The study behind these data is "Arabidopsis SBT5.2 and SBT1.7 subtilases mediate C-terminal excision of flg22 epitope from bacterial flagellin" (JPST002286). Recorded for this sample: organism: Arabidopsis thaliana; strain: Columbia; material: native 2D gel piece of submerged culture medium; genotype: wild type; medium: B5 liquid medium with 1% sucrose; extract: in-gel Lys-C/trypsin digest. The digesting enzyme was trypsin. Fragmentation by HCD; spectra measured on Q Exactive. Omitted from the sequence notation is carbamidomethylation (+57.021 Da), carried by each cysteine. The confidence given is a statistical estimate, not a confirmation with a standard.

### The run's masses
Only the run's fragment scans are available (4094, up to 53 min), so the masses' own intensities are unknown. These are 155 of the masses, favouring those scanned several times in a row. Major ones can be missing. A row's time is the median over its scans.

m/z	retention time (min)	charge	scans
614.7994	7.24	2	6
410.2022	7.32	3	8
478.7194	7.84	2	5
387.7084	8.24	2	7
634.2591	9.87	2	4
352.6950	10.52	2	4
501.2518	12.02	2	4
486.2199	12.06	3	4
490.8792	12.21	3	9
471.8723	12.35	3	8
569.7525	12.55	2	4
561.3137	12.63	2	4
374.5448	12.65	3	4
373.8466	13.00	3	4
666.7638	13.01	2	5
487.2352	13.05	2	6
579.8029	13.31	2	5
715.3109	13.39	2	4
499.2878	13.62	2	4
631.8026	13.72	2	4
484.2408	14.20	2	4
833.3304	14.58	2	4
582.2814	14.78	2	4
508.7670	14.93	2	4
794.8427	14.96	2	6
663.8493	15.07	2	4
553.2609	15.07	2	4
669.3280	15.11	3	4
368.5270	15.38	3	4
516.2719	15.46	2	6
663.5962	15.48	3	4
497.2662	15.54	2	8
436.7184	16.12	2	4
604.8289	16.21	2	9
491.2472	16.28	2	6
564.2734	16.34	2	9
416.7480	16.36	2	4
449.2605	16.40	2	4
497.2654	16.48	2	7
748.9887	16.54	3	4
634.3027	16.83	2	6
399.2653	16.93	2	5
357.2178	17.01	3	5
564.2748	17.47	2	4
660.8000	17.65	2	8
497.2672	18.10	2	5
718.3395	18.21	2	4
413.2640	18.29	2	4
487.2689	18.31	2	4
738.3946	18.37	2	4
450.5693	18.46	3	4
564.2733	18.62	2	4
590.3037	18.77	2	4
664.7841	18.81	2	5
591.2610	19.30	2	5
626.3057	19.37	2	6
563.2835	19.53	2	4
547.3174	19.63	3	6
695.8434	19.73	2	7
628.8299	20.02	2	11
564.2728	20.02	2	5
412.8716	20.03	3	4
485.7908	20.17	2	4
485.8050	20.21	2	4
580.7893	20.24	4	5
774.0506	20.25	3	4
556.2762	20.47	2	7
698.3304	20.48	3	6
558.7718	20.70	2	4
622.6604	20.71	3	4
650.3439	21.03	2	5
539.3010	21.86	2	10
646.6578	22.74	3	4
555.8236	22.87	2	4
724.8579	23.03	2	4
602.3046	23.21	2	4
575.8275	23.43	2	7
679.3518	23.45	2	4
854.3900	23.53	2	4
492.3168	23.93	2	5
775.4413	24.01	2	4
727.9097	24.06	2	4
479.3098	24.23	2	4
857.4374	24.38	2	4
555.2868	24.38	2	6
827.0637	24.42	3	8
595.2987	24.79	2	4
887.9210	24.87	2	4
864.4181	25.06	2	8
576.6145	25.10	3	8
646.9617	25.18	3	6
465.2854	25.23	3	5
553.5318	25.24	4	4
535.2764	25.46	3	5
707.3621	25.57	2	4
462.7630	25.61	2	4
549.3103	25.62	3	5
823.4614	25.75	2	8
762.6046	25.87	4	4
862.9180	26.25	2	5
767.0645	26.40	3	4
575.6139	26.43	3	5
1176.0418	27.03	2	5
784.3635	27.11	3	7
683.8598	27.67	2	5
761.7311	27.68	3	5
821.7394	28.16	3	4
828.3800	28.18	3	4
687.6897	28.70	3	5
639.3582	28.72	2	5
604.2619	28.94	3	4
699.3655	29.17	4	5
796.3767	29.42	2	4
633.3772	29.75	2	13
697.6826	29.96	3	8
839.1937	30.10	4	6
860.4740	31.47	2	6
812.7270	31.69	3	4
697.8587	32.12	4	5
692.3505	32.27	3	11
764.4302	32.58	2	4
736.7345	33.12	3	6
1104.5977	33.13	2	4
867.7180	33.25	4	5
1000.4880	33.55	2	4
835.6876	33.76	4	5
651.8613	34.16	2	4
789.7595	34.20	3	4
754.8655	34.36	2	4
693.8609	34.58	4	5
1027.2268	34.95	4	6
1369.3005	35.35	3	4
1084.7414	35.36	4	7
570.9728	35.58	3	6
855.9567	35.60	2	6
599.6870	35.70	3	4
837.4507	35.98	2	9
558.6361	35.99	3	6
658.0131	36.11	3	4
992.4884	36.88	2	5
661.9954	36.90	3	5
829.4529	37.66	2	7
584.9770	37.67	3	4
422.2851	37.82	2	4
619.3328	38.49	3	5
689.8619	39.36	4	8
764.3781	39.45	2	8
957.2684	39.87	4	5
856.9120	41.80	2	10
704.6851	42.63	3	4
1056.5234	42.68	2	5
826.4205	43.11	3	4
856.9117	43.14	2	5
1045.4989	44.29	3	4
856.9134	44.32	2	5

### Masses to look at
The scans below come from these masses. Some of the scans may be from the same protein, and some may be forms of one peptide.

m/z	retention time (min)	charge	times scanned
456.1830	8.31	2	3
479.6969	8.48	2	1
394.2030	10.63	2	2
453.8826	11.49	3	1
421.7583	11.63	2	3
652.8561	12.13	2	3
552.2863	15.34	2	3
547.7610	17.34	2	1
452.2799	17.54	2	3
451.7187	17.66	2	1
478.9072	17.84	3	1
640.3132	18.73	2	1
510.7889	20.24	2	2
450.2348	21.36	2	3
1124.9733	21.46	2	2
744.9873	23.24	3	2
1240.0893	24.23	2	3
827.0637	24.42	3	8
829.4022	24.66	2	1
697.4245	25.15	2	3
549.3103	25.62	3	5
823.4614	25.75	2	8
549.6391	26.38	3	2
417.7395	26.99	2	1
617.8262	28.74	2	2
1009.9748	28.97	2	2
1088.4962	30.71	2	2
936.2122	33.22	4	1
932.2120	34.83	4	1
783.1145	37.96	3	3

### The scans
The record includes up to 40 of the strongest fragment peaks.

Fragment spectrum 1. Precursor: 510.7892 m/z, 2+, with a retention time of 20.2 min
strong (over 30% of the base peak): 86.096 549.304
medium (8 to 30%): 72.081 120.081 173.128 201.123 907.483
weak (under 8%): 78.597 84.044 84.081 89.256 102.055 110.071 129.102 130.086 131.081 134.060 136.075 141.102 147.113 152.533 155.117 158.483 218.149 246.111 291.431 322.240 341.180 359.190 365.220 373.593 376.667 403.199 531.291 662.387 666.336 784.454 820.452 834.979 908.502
Fragment matches: immonium L/I at 86.096, y_5 at 549.304, a_2 at 173.128, immonium F at 120.081, b_2 at 201.123, y_9 at 907.483, y_1 at 147.113, y_1-H2O at 129.102, y_8 at 820.452, y_2 at 218.149, b_4-H2O at 341.180, y_1-NH3 at 130.086, y_3 at 365.220, immonium K-NH3 at 84.081, y_6 at 662.387, internal-PSFA at 403.199, b_4 at 359.190, y_5-H2O at 531.291
Best match: LSGTIPSFAK [99%]
Source protein: Receptor-like kinase TMK4 (TMK4, Q9LK43, Arabidopsis thaliana)

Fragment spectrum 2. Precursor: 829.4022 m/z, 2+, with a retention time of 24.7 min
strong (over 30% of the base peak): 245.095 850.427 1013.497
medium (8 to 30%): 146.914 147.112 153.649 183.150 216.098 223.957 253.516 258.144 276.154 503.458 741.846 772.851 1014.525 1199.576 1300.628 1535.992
Fragment matches: y_7 at 850.427, y_8 at 1013.497, internal-PM(+15.99) at 245.095, y_10 at 1300.628, y_9 at 1199.576, internal-QS at 216.098, y_12²⁺ at 772.851, y_2 at 276.154, y_1 at 147.112, y_2-H2O at 258.144, a_2 at 183.150
Best match: LPM(+15.99)TWYPQSYVEK [99%]
Source protein: Beta-D-xylosidase 4 (BXL4, Q9FLG1, Arabidopsis thaliana) (or a close relative)

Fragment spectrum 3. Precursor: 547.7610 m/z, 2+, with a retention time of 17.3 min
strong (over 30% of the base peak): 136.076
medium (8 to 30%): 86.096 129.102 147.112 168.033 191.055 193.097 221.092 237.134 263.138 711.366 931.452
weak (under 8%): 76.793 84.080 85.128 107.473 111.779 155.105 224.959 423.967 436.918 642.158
Fragment matches: immonium Y at 136.076, immonium L/I at 86.096, y_7 at 711.366, y_1-H2O at 129.102, b_2 at 221.092, y_1 at 147.112, y_9 at 931.452, a_2 at 193.097, immonium K-NH3 at 84.080
Best match: YGYGGSYLSK [90%]
Source protein: Glycerophosphodiester phosphodiesterase GDPD5 (GDPD5, Q9C907, Arabidopsis thaliana)

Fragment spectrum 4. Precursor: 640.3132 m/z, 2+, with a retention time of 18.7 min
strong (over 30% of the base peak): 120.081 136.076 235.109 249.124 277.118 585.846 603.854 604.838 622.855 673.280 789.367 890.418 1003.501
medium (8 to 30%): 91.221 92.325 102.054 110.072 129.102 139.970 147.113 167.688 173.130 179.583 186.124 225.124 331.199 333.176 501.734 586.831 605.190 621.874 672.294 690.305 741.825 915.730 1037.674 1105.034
Fragment matches: b_2 at 277.118, immonium F at 120.081, a_2 at 249.124, y_8 at 890.418, y_9 at 1003.501, y_6-NH3 at 673.280, y_7 at 789.367, y_1-H2O at 129.102, y_6 at 690.305, y_3 at 333.176, immonium E at 102.054, y_6-H2O at 672.294, y_1 at 147.113
Best match: FELTVQNDGEK [99%]
Source protein: Fasciclin-like arabinogalactan protein 1 (FLA1, Q9FM65, Arabidopsis thaliana)

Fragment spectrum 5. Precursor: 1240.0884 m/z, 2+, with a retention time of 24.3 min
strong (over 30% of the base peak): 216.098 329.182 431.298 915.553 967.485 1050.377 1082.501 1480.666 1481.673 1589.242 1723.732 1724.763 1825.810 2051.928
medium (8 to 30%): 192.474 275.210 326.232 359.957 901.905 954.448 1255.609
Fragment matches: y_13 13C at 1481.673, y_13 at 1480.666, b_3 at 329.182, b_2 at 216.098, y_9 at 967.485, y_20 at 2051.928, y_10 at 1082.501, y_4 at 431.298, y_2 at 275.210
Best match: SQLVGGLTGGEPWDDGSNYDGVKK [90%]
Source protein: Jacalin-related lectin 10 (JAL10, Q8GWI7, Arabidopsis thaliana)

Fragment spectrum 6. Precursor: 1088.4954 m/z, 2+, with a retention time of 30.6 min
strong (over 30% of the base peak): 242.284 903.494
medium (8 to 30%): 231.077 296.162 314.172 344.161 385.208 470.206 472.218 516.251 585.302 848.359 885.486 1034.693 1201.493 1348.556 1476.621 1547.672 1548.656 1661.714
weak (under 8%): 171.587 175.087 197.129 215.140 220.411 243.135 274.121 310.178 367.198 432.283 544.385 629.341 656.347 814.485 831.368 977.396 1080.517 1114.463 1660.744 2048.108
Fragment matches: y_13 at 1547.672, y_11 at 1348.556, y_10 at 1201.493, b_5 at 516.251, b_4 at 385.208, y_7 at 848.359, b_3-H2O at 296.162, y_3 at 470.206, y_12 at 1476.621, b_3 at 314.172, y_9 at 1114.463, y_14 at 1660.744, b_4-H2O at 367.198, a_2 at 215.140, y_2 at 310.178, y_8 at 977.396, b_2 at 243.135, b_6 at 629.341, internal-AAM at 274.121
Best match: EIAAMLAQFSHESGSFCYK [99%]
Source protein: Endochitinase At2g43620 (At2g43620, O22841, Arabidopsis thaliana) (or a close relative)

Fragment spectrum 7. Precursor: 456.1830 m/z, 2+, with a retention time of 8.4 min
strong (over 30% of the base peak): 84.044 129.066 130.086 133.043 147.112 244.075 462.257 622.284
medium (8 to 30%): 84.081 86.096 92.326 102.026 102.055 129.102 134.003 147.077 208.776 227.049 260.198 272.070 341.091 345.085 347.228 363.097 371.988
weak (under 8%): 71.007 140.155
Fragment matches: y_1 at 147.112, y_5 at 622.284, immonium C(cam) at 133.043, immonium E-H2O at 84.044, y_4 at 462.257, y_1-NH3 at 130.086, y_3 at 347.228, b_2-H2O at 272.070, y_1-H2O at 129.102, a_1 at 102.055, immonium L/I at 86.096, internal-CDS at 363.097, internal-CDS-H2O at 345.085, y_2 at 260.198, immonium K-NH3 at 84.081
Best match: ECCDSIK [99%]
Source protein: Non-specific lipid transfer protein GPI-anchored 7 (LTPG7, Q6NLF7, Arabidopsis thaliana)

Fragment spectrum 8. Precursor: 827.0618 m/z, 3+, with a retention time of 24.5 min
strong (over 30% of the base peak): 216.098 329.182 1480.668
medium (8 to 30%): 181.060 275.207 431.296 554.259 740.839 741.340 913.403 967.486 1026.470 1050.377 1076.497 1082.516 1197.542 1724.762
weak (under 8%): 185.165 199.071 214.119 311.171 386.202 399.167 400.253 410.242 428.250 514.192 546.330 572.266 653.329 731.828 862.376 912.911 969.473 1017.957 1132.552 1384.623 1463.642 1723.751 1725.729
Same neutral mass as scan 5, at another charge and at about the same time. The peaks in common include scan 5's b_2, b_3, y_2, y_4, y_9, y_10 and y_13.
Fragment matches: b_2 at 216.098, b_3 at 329.182, y_13 at 1480.668, y_13²⁺ 13C at 741.340, y_4 at 431.296, y_9 at 967.486, y_10 at 1082.516, y_13²⁺ at 740.839, y_20²⁺ at 1026.470, y_11 at 1197.542, y_16 13C at 1724.762, y_2 at 275.207, y_16²⁺ at 862.376, b_2-NH3 at 199.071, y_16 at 1723.751, internal-PWD at 399.167, b_4 at 428.250, y_13-NH3 at 1463.642, b_3-H2O at 311.171, y_22²⁺ at 1132.552, y_17²⁺ at 912.911, y_5 at 546.330, internal-PWDD at 514.192, a_4 at 400.253, y_13-H2O²⁺ at 731.828, y_20-NH3²⁺ at 1017.957, internal-VGG at 214.119, b_4-H2O at 410.242
Best match: SQLVGGLTGGEPWDDGSNYDGVKK [99%]
Source protein: Jacalin-related lectin 10 (JAL10, Q8GWI7, Arabidopsis thaliana)

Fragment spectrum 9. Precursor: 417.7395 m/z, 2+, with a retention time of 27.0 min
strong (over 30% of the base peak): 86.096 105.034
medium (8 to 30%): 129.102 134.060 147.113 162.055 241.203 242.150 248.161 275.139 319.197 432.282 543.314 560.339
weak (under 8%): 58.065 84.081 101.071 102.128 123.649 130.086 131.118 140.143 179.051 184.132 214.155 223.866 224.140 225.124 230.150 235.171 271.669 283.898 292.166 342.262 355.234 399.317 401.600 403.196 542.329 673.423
Fragment matches: no ion series assigned
Best match: no confident match

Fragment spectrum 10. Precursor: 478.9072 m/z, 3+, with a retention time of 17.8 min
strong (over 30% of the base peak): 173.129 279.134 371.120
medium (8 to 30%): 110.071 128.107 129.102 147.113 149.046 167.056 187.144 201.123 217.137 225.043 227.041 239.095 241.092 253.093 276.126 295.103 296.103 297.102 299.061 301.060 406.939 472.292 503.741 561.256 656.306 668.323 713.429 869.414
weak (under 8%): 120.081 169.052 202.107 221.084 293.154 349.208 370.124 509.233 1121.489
Fragment matches: a_2 at 173.129, y_7 at 869.414, y_11²⁺ at 668.323, b_2 at 201.123, y_5 at 656.306, immonium H at 110.071, y_8²⁺ at 503.741, y_1 at 147.113, y_9²⁺ at 561.256, y_1-H2O at 129.102, immonium F at 120.081, y_3 at 349.208, y_4 at 509.233
Best match: VTIDHNVFCTTK [99%]
Source protein: Receptor-like kinase TMK4 (TMK4, Q9LK43, Arabidopsis thaliana)

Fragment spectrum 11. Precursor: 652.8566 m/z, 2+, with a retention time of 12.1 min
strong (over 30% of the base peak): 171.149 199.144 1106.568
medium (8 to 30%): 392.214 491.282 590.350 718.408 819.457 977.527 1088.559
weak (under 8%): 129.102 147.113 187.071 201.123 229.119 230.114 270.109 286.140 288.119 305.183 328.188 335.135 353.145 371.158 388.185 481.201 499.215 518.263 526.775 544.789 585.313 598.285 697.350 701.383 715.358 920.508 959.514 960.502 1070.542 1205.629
Fragment matches: a_2 at 171.149, b_2 at 199.144, y_11 at 1106.568, y_10 at 977.527, y_4 at 392.214, y_5 at 491.282, y_8 at 819.457, y_6 at 590.350, y_11-H2O at 1088.559, y_7 at 718.408, y_9 at 920.508, internal-VE at 229.119, internal-VE-CO at 201.123, y_3 at 305.183, b_3 at 328.188, y_1 at 147.113, y_7-NH3 at 701.383, internal-EGT-H2O at 270.109, y_10-H2O at 959.514, internal-TQ at 230.114, y_10-NH3 at 960.502, y_1-H2O at 129.102, internal-GTTQ at 388.185, internal-EGT at 288.119, b_7-H2O at 697.350, b_7 at 715.358, internal-EG at 187.071, y_12 at 1205.629, internal-VEG at 286.140
Best match: VVEGTTQVVSGTK [99%]
Source protein: Cysteine proteinase inhibitor 4 (CYS4, Q84WT8, Arabidopsis thaliana)

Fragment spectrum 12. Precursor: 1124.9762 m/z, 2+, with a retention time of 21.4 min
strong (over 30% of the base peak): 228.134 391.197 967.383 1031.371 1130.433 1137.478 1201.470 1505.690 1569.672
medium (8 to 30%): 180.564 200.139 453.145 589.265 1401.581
Fragment matches: y_14 at 1569.672, y_8 at 1031.371, b_3 at 391.197, y_10 at 1201.470, b_2 at 228.134, y_10-CH4SO at 1137.478, y_9 at 1130.433, a_2 at 200.139, y_12 at 1401.581, internal-YCE at 453.145
Best match: NLYCEPASLAVSCSSM(+15.99)QCR [90%]
Source protein: LysM domain-containing GPI-anchored protein 1 (LYM1, Q93ZH0, Arabidopsis thaliana)

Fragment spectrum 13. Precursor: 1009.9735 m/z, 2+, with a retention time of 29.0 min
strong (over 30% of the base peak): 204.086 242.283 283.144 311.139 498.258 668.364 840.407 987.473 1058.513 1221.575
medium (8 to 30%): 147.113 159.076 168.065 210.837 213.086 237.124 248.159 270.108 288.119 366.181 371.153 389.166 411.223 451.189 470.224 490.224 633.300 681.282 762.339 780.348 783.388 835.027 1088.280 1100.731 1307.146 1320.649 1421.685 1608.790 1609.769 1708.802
Fragment matches: y_11 at 1221.575, a_2 at 283.144, y_10 at 1058.513, y_8 at 840.407, y_9 at 987.473, y_6 at 668.364, y_4 at 498.258, b_2 at 311.139, y_12 at 1320.649, y_13 at 1421.685, y_16 at 1708.802, internal-TGE at 288.119, y_3 at 411.223, y_7 at 783.388, b_6-H2O at 681.282, b_7-H2O at 780.348, internal-TGET at 389.166, internal-TGE-H2O at 270.108, y_2 at 248.159, b_4-H2O at 451.189, internal-TG at 159.076, y_1 at 147.113
Best match: FYTGETVYAFGDGLSYTK [99%]
Source protein: Beta-D-xylosidase 4 (BXL4, Q9FLG1, Arabidopsis thaliana)

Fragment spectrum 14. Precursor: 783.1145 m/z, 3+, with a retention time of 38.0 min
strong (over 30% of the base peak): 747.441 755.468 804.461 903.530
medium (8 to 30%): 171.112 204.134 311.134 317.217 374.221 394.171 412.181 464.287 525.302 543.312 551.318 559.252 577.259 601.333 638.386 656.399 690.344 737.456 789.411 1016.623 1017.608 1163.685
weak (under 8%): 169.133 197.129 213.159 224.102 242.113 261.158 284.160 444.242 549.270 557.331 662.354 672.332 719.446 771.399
Fragment matches: y_8 at 804.461, y_9 at 903.530, y_7 at 747.441, b_8 at 755.468, y_5 at 551.318, y_10 at 1016.623, b_7 at 656.399, b_8-H2O at 737.456, y_4 at 464.287, internal-PVSFLG at 601.333, y_3 at 317.217, b_6-H2O at 525.302, b_6 at 543.312, y_2 at 204.134, b_7-H2O at 638.386, y_11 at 1163.685, internal-PSGSTF at 577.259, y_7²⁺ at 374.221, b_2 at 171.112, internal-VP-CO at 169.133, internal-PSG at 242.113, internal-PSG-H2O at 224.102, internal-VPS at 284.160, internal-VP at 197.129, internal-FL at 261.158, internal-LV at 213.159
Best match: VAASTLLVPSGSTFLVGPVSFLGK [99%]
Source protein: hypothetical protein (AXX17_At5g14140, A0A178ULF7, Arabidopsis thaliana)

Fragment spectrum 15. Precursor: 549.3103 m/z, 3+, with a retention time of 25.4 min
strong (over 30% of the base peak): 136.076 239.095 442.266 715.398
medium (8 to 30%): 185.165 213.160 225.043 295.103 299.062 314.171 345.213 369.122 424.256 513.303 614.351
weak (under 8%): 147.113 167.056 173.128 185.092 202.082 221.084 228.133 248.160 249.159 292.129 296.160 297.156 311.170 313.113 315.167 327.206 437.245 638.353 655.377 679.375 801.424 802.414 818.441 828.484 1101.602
Fragment matches: y_4 at 442.266, immonium Y at 136.076, y_7 at 715.398, a_2 at 185.165, y_6 at 614.351, y_5 at 513.303, b_2 at 213.160, y_3 at 345.213, y_4-H2O at 424.256, internal-LNS-H2O at 297.156, internal-LNS at 315.167, y_8 at 828.484, b_7-NH3 at 638.353, internal-NS at 202.082, b_3 at 327.206, internal-GAY at 292.129, y_11-H2O at 1101.602, b_7 at 655.377, b_8 at 818.441, internal-PPT at 296.160, internal-LN at 228.133, y_2 at 248.160, y_1 at 147.113
Best match: VLNSIGAYLTTAPPTK [99%]
Source protein: Jacalin-related lectin 10 (JAL10, Q8GWI7, Arabidopsis thaliana)

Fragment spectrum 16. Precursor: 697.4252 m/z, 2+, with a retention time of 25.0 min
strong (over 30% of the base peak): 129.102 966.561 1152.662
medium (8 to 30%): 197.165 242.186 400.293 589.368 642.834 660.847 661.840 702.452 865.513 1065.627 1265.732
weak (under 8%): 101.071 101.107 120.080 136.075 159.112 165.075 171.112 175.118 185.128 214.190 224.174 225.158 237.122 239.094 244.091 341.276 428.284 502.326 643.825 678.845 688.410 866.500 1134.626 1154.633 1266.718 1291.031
Fragment matches: y_10 at 1152.662, y_8 at 966.561, y_7 at 865.513, y_6 at 702.452, y_5 at 589.368, y_11 at 1265.732, b_2 at 242.186, y_9 at 1065.627, a_4 at 400.293, a_1 at 101.107, immonium Y at 136.075, y_1 at 175.118, precursor-H2O²⁺ at 688.410, b_2-H2O at 224.174, a_2 at 214.190, b_4 at 428.284, y_4 at 502.326, b_2-NH3 at 225.158
Best match: KISVTYISTLIR [99%]
Source protein: Jacalin-related lectin 10 (JAL10, Q8GWI7, Arabidopsis thaliana)

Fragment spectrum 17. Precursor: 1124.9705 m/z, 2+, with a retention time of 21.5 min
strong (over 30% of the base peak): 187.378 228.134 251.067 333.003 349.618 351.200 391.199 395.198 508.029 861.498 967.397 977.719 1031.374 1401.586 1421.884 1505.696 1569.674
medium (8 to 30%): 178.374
The same precursor as scan 12 and at about the same time. Shared peaks include scan 12's b_2, b_3, y_8, y_12 and y_14.
Fragment matches: b_3 at 391.199, y_14 at 1569.674, y_8 at 1031.374, y_12 at 1401.586, b_2 at 228.134
Best match: NLYCEPASLAVSCSSM(+15.99)QCR [90%]
Source protein: LysM domain-containing GPI-anchored protein 1 (LYM1, Q93ZH0, Arabidopsis thaliana)

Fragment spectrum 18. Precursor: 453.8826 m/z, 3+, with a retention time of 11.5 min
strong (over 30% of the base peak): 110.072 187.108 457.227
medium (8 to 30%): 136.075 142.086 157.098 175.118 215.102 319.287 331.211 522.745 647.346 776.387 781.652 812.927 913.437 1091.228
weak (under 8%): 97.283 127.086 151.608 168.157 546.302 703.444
Fragment matches: a_2 at 187.108, immonium H at 110.072, y_8²⁺ at 457.227, y_7 at 776.387, y_6 at 647.346, y_9²⁺ at 522.745, y_1 at 175.118, y_8 at 913.437, b_2 at 215.102, internal-GV at 157.098, y_3 at 331.211, y_5 at 546.302
Best match: DVTMHETTNGVR [99%]
Source protein: hypothetical protein (AXX17_At5g14140, A0A178ULF7, Arabidopsis thaliana)

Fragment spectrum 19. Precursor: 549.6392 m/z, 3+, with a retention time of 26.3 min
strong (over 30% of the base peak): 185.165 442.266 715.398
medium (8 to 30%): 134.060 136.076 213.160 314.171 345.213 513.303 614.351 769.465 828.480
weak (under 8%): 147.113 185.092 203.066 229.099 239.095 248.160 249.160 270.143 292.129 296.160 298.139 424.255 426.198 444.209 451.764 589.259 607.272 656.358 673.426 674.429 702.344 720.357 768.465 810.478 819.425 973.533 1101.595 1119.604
Against scan 15, the neutral mass is about 0.99 Da heavier. Shared peaks include that scan's y_1, y_2, y_3, y_4, y_5, y_6, y_7 and y_8. Moved by the same mass: scan 15's b_7 to 656.358, b_8 to 819.425.
Fragment matches: y_4 at 442.266, y_7 at 715.398, a_2 at 185.165, immonium Y at 136.076, y_6 at 614.351, y_5 at 513.303, y_3 at 345.213, b_2 at 213.160, y_8 at 828.480, y_4-H2O at 424.255, b_7 at 656.358, b_8 at 819.425, y_11 at 1119.604, y_11-H2O at 1101.595, internal-GAY at 292.129, y_2 at 248.160, y_9-H2O at 973.533, y_1 at 147.113, y_8-H2O at 810.478, internal-PPT at 296.160, internal-N(+0.98)S at 203.066, internal-TAP at 270.143
Best match: VLN(+0.98)SIGAYLTTAPPTK [95%]
Source protein: Jacalin-related lectin 10 (JAL10, Q8GWI7, Arabidopsis thaliana)

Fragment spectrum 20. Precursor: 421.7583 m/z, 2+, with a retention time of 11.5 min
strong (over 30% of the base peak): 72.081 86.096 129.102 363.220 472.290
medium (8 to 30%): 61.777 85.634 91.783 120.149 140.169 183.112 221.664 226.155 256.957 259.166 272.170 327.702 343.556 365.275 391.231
Fragment matches: y_4 at 472.290, immonium L/I at 86.096, y_2 at 272.170
Best match: KEILSPR [85%]
Source protein: Potassium transporter (LOC104216264, A0A1U7VQG0, Nicotiana sylvestris)

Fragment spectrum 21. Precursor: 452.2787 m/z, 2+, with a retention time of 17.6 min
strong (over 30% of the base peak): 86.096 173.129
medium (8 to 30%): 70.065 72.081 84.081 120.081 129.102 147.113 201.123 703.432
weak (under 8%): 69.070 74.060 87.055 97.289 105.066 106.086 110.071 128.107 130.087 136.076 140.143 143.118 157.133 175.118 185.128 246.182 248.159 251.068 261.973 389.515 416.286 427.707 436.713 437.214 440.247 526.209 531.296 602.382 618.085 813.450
Fragment matches: a_2 at 173.129, immonium L/I at 86.096, b_2 at 201.123, y_7 at 703.432, immonium V at 72.081, y_1 at 147.113, y_1-H2O at 129.102, immonium K-NH3 at 84.081, immonium T at 74.060, y_6 at 602.382, y_1-NH3 at 130.087, y_2 at 246.182, y_4 at 416.286
Best match: SITSVGLVK [99%]
Source protein: hypothetical protein (AT9943_LOCUS11069, A0A7G2EQ97, Arabidopsis thaliana)

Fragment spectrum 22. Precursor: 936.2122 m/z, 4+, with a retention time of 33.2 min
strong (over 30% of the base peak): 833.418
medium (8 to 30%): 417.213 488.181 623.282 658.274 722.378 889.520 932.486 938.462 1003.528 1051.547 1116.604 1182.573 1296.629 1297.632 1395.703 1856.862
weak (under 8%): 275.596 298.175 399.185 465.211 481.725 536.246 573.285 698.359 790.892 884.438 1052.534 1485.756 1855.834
Fragment matches: y_8 at 833.418, b_8 at 938.462, y_10 at 1003.528, y_9 at 932.486, b_9 at 1051.547, b_12 at 1395.703, y_11 at 1116.604, b_10 at 1182.573, b_11 13C at 1297.632, b_11 at 1296.629, y_6 at 623.282, b_6 at 722.378, y_8²⁺ at 417.213, internal-PDVS at 399.185, b_12²⁺ at 698.359, b_17 at 1855.834, y_5 at 536.246, y_4 at 465.211, b_14²⁺ at 790.892, internal-PLS at 298.175
Best match: RYSTTITDLMNVNAM(+15.99)GAPDVSSGDILAVPLSACASK [90%]
Source protein: LysM domain-containing GPI-anchored protein 1 (LYM1, Q93ZH0, Arabidopsis thaliana)

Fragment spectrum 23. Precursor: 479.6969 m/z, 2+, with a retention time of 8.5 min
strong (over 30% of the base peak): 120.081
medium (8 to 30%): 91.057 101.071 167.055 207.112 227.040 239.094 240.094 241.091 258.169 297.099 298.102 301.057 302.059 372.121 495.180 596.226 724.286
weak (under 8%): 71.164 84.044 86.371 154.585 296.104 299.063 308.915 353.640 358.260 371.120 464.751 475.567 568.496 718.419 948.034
Fragment matches: immonium F at 120.081, a_2 at 207.112, y_4 at 596.226, y_5 at 724.286, y_3 at 495.180, immonium Q at 101.071, immonium Q-NH3 at 84.044, y_5-H2O²⁺ at 353.640
Best match: FSQTCCR [95%]
Source protein: Stigma-specific STIG1-like protein 1 (At4g26880, Q9SZ28, Arabidopsis thaliana)

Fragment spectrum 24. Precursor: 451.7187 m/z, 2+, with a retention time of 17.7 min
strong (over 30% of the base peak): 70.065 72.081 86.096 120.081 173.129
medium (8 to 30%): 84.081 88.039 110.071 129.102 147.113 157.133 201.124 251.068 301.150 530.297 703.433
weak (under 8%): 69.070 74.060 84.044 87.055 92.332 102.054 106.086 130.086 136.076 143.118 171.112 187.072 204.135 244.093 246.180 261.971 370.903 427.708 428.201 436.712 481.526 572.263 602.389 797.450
Fragment matches: no ion series assigned
Best match: no peptide assigned

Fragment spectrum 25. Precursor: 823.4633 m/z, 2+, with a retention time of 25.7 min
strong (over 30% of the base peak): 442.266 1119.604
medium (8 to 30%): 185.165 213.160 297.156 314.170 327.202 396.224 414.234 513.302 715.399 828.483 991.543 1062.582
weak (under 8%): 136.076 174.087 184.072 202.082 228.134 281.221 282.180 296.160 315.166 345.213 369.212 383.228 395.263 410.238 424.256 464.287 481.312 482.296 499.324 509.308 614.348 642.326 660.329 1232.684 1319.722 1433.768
The same neutral mass as scan 15, in a different charge state and at about the same time. The peaks in common include scan 15's b_2, b_3, y_3, y_4, y_5, y_6, y_7 and y_8.
Fragment matches: y_4 at 442.266, y_11 at 1119.604, b_2 at 213.160, b_4-H2O at 396.224, a_2 at 185.165, y_9 at 991.543, y_7 at 715.399, b_4 at 414.234, internal-LNS-H2O at 297.156, y_8 at 828.483, y_5 at 513.302, b_3 at 327.202, y_10 at 1062.582, internal-LNS at 315.166, y_4-H2O at 424.256, y_3 at 345.213, internal-NS at 202.082, y_12 at 1232.684, y_6 at 614.348, y_14 at 1433.768, y_13 at 1319.722, internal-LN at 228.134, b_5-H2O at 509.308, internal-NS-CO at 174.087, immonium Y at 136.076, internal-PPT at 296.160, internal-NS-H2O at 184.072
Best match: VLNSIGAYLTTAPPTK [99%]
Source protein: Jacalin-related lectin 10 (JAL10, Q8GWI7, Arabidopsis thaliana)

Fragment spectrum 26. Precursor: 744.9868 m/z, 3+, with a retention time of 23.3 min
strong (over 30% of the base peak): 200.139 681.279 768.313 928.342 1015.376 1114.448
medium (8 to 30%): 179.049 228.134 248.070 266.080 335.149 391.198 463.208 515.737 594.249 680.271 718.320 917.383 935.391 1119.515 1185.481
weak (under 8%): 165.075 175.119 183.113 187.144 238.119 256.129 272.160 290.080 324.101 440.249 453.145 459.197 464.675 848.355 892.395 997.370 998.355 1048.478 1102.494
Compared with scan 17, the neutral mass is about 15.99 Da lighter. The peaks in common include scan 17's b_2 and b_3. Moved by the same mass: scan 17's y_8 to 1015.376.
Fragment matches: y_8 at 1015.376, y_6 at 768.313, y_7 at 928.342, a_2 at 200.139, y_9 at 1114.448, y_5 at 681.279, b_8-H2O at 917.383, b_8 at 935.391, y_4 at 594.249, b_2 at 228.134, y_10 at 1185.481, b_3 at 391.198, y_3 at 463.208, y_2 at 335.149, b_5 at 680.271, b_10 at 1119.515, internal-SC at 248.070, internal-ASL at 272.160, b_9 at 1048.478, internal-PASLA at 440.249, y_8-H2O at 997.370, y_1 at 175.119, b_7 at 848.355, internal-PAS-H2O at 238.119, internal-YCE at 453.145, internal-YC at 324.101, y_7²⁺ at 464.675, internal-CE at 290.080, internal-PAS at 256.129, y_8-NH3 at 998.355, b_10-NH3 at 1102.494
Best match: NLYCEPASLAVSCSSMQCR [99%]
Source protein: LysM domain-containing GPI-anchored protein 1 (LYM1, Q93ZH0, Arabidopsis thaliana)

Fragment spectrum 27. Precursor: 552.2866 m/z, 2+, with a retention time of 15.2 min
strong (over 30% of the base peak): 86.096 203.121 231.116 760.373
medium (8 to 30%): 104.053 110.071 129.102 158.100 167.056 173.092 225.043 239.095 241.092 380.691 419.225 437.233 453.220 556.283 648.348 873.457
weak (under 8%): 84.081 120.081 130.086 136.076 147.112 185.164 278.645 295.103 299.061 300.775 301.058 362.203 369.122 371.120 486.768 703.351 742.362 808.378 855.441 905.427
Fragment matches: a_2 at 203.121, b_2 at 231.116, immonium L/I at 86.096, y_8 at 760.373, y_9 at 873.457, y_9²⁺ at 437.233, immonium M at 104.053, y_6 at 556.283, y_5 at 419.225, y_1-H2O at 129.102, y_8²⁺ at 380.691, immonium H at 110.071, immonium K-NH3 at 84.081, y_7 at 703.351, immonium F at 120.081, y_1 at 147.112, y_4 at 362.203, y_1-NH3 at 130.086, y_6²⁺ at 278.645, y_10²⁺ at 486.768, b_7 at 742.362, y_9-H2O at 855.441
Best match: MVIGFHGSAGK [99%]
Source protein: Jacalin-related lectin 10 (JAL10, Q8GWI7, Arabidopsis thaliana)

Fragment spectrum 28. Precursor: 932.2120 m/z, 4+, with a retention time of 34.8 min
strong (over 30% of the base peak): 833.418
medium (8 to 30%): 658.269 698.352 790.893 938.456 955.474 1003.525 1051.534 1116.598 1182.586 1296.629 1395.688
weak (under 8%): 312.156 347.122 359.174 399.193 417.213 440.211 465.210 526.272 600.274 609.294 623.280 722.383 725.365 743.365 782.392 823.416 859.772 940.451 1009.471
Against scan 22, this peptide measures about 16.00 Da lighter. Shared peaks include that scan's b_12²⁺, b_14²⁺, y_4, y_6, y_8, y_8²⁺, y_10 and y_11.
Fragment matches: y_8 at 833.418, b_8 at 938.456, y_10 at 1003.525, b_14²⁺ at 790.893, y_11 at 1116.598, b_9 at 1051.534, b_12²⁺ at 698.352, b_11 at 1296.629, b_10 at 1182.586, b_12 at 1395.688, y_6 at 623.280, y_8²⁺ at 417.213, internal-PDV at 312.156, b_5 at 609.294, y_4 at 465.210, b_7 at 823.416, b_6 at 722.383, b_9²⁺ at 526.272, internal-SSGD at 347.122, internal-LMN at 359.174
Best match: RYSTTITDLMNVNAMGAPDVSSGDILAVPLSACASK [90%]
Source protein: LysM domain-containing GPI-anchored protein 1 (LYM1, Q93ZH0, Arabidopsis thaliana)

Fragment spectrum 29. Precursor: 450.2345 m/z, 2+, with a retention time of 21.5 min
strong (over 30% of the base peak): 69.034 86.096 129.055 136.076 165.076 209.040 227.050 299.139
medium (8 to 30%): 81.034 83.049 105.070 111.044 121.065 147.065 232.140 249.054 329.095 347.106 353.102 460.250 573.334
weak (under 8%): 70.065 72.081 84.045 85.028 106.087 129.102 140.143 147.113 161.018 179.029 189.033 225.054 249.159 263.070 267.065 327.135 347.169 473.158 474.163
Fragment matches: immonium Y at 136.076, a_2 at 299.139, immonium L/I at 86.096, y_5 at 573.334, y_2 at 232.140, y_4 at 460.250, b_2 at 327.135, y_3 at 347.169
Best match: YYLLDGR [98%]
Source protein: Early nodulin-like protein 19 (ENODL19, Q9STZ8, Arabidopsis thaliana)

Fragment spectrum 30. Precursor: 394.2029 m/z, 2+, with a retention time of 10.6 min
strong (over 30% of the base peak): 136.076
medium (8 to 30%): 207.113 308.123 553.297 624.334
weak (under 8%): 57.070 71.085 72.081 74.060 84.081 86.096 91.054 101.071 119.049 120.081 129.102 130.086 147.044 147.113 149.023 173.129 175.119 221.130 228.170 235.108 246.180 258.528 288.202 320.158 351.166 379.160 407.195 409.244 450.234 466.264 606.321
Fragment matches: immonium Y at 136.076, a_2 at 207.113, y_5 at 553.297, internal-SGY at 308.123, y_6 at 624.334, b_2 at 235.108, y_2 at 246.180, y_1 at 147.113, immonium V at 72.081, y_1-NH3 at 130.086, y_1-H2O at 129.102, a_4 at 351.166, y_4 at 466.264, b_4 at 379.160, immonium K-NH3 at 84.081, internal-SGYV at 407.195, y_3 at 409.244, y_6-H2O at 606.321, internal-GYV at 320.158, y_2-H2O at 228.170
Best match: YASGYVK [99%]
Source protein: Beta-D-xylosidase 4 (BXL4, Q9FLG1, Arabidopsis thaliana)

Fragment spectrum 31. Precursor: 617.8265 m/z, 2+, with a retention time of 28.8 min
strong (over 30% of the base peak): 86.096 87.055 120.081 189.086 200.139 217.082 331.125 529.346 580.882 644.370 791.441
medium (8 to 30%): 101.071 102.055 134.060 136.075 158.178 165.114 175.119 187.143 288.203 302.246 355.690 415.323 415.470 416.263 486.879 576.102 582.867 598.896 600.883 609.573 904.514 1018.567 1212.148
Fragment matches: y_6 at 791.441, b_2 at 217.082, y_4 at 529.346, a_2 at 189.086, y_5 at 644.370, immonium N at 87.055, immonium L/I at 86.096, b_3 at 331.125, immonium F at 120.081, y_1 at 175.119, y_7 at 904.514, y_3 at 416.263, y_8 at 1018.567, immonium Q at 101.071, y_2 at 288.203, immonium E at 102.055
Best match: SENLFDLQLR [99%]
Source protein: Receptor-like kinase TMK4 (TMK4, Q9LK43, Arabidopsis thaliana)

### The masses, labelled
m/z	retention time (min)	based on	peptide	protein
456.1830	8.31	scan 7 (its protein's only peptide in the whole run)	ECCDSIK	LTPG7 (rests on one peptide)
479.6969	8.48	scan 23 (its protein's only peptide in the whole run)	FSQTCCR	At4g26880 (rests on one peptide)
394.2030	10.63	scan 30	YASGYVK	BXL4
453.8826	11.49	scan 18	DVTMHETTNGVR	hypothetical protein (A0A178ULF7)
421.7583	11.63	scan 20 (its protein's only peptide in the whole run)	KEILSPR	Potassium transporter (A0A1U7VQG0) (rests on one peptide)
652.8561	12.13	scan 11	VVEGTTQVVSGTK	CYS4
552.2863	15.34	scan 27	MVIGFHGSAGK	JAL10
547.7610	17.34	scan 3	YGYGGSYLSK	GDPD5
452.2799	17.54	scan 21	SITSVGLVK	hypothetical protein (A0A7G2EQ97)
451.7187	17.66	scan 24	unlabelled	-
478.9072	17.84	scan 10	VTIDHNVFCTTK	TMK4
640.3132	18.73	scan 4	FELTVQNDGEK	FLA1
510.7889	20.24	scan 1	LSGTIPSFAK	TMK4
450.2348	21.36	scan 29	YYLLDGR	ENODL19
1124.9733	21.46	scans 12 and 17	NLYCEPASLAVSCSSM(+15.99)QCR	LYM1
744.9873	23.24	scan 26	NLYCEPASLAVSCSSMQCR	LYM1
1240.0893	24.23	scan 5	SQLVGGLTGGEPWDDGSNYDGVKK	JAL10
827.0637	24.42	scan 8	SQLVGGLTGGEPWDDGSNYDGVKK	JAL10
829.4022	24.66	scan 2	LPM(+15.99)TWYPQSYVEK	BXL4 (or a close relative)
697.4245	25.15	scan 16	KISVTYISTLIR	JAL10
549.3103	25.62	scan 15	VLNSIGAYLTTAPPTK	JAL10
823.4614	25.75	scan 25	VLNSIGAYLTTAPPTK	JAL10
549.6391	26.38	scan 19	VLN(+0.98)SIGAYLTTAPPTK	JAL10
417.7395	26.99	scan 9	unlabelled	-
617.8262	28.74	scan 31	SENLFDLQLR	TMK4
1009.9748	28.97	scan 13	FYTGETVYAFGDGLSYTK	BXL4
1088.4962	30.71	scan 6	EIAAMLAQFSHESGSFCYK	At2g43620 (or a close relative)
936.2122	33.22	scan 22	RYSTTITDLMNVNAM(+15.99)GAPDVSSGDILAVPLSACASK	LYM1
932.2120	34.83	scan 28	RYSTTITDLMNVNAMGAPDVSSGDILAVPLSACASK	LYM1
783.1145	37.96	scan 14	VAASTLLVPSGSTFLVGPVSFLGK	hypothetical protein (A0A178ULF7)

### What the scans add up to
- Scans 1, 10 and 31: 3 peptides of Receptor-like kinase TMK4 (TMK4, Q9LK43, Arabidopsis thaliana). These scans cover residues 97-106, 252-261 and 302-313 of its 928 residues.
- Scans 2, 13 and 30: 3 peptides of Beta-D-xylosidase 4 (BXL4, Q9FLG1, Arabidopsis thaliana). These scans cover residues 199-205, 592-604 and 627-644 of its 784 residues. 1 of the peptides could also come from a close relative.
- Scans 5, 8, 15, 16, 19, 25 and 27: 4 peptides of Jacalin-related lectin 10 (JAL10, Q8GWI7, Arabidopsis thaliana). These scans cover residues 144-205 of its 315 residues.
- Scans 12, 17, 22, 26 and 28: 2 peptides of LysM domain-containing GPI-anchored protein 1 (LYM1, Q93ZH0, Arabidopsis thaliana). These scans cover residues 192-227 and 262-280 of its 416 residues.
- Scans 14 and 18: 2 peptides of hypothetical protein (AXX17_At5g14140, A0A178ULF7, Arabidopsis thaliana). These scans cover residues 80-103 and 289-300 of its 435 residues.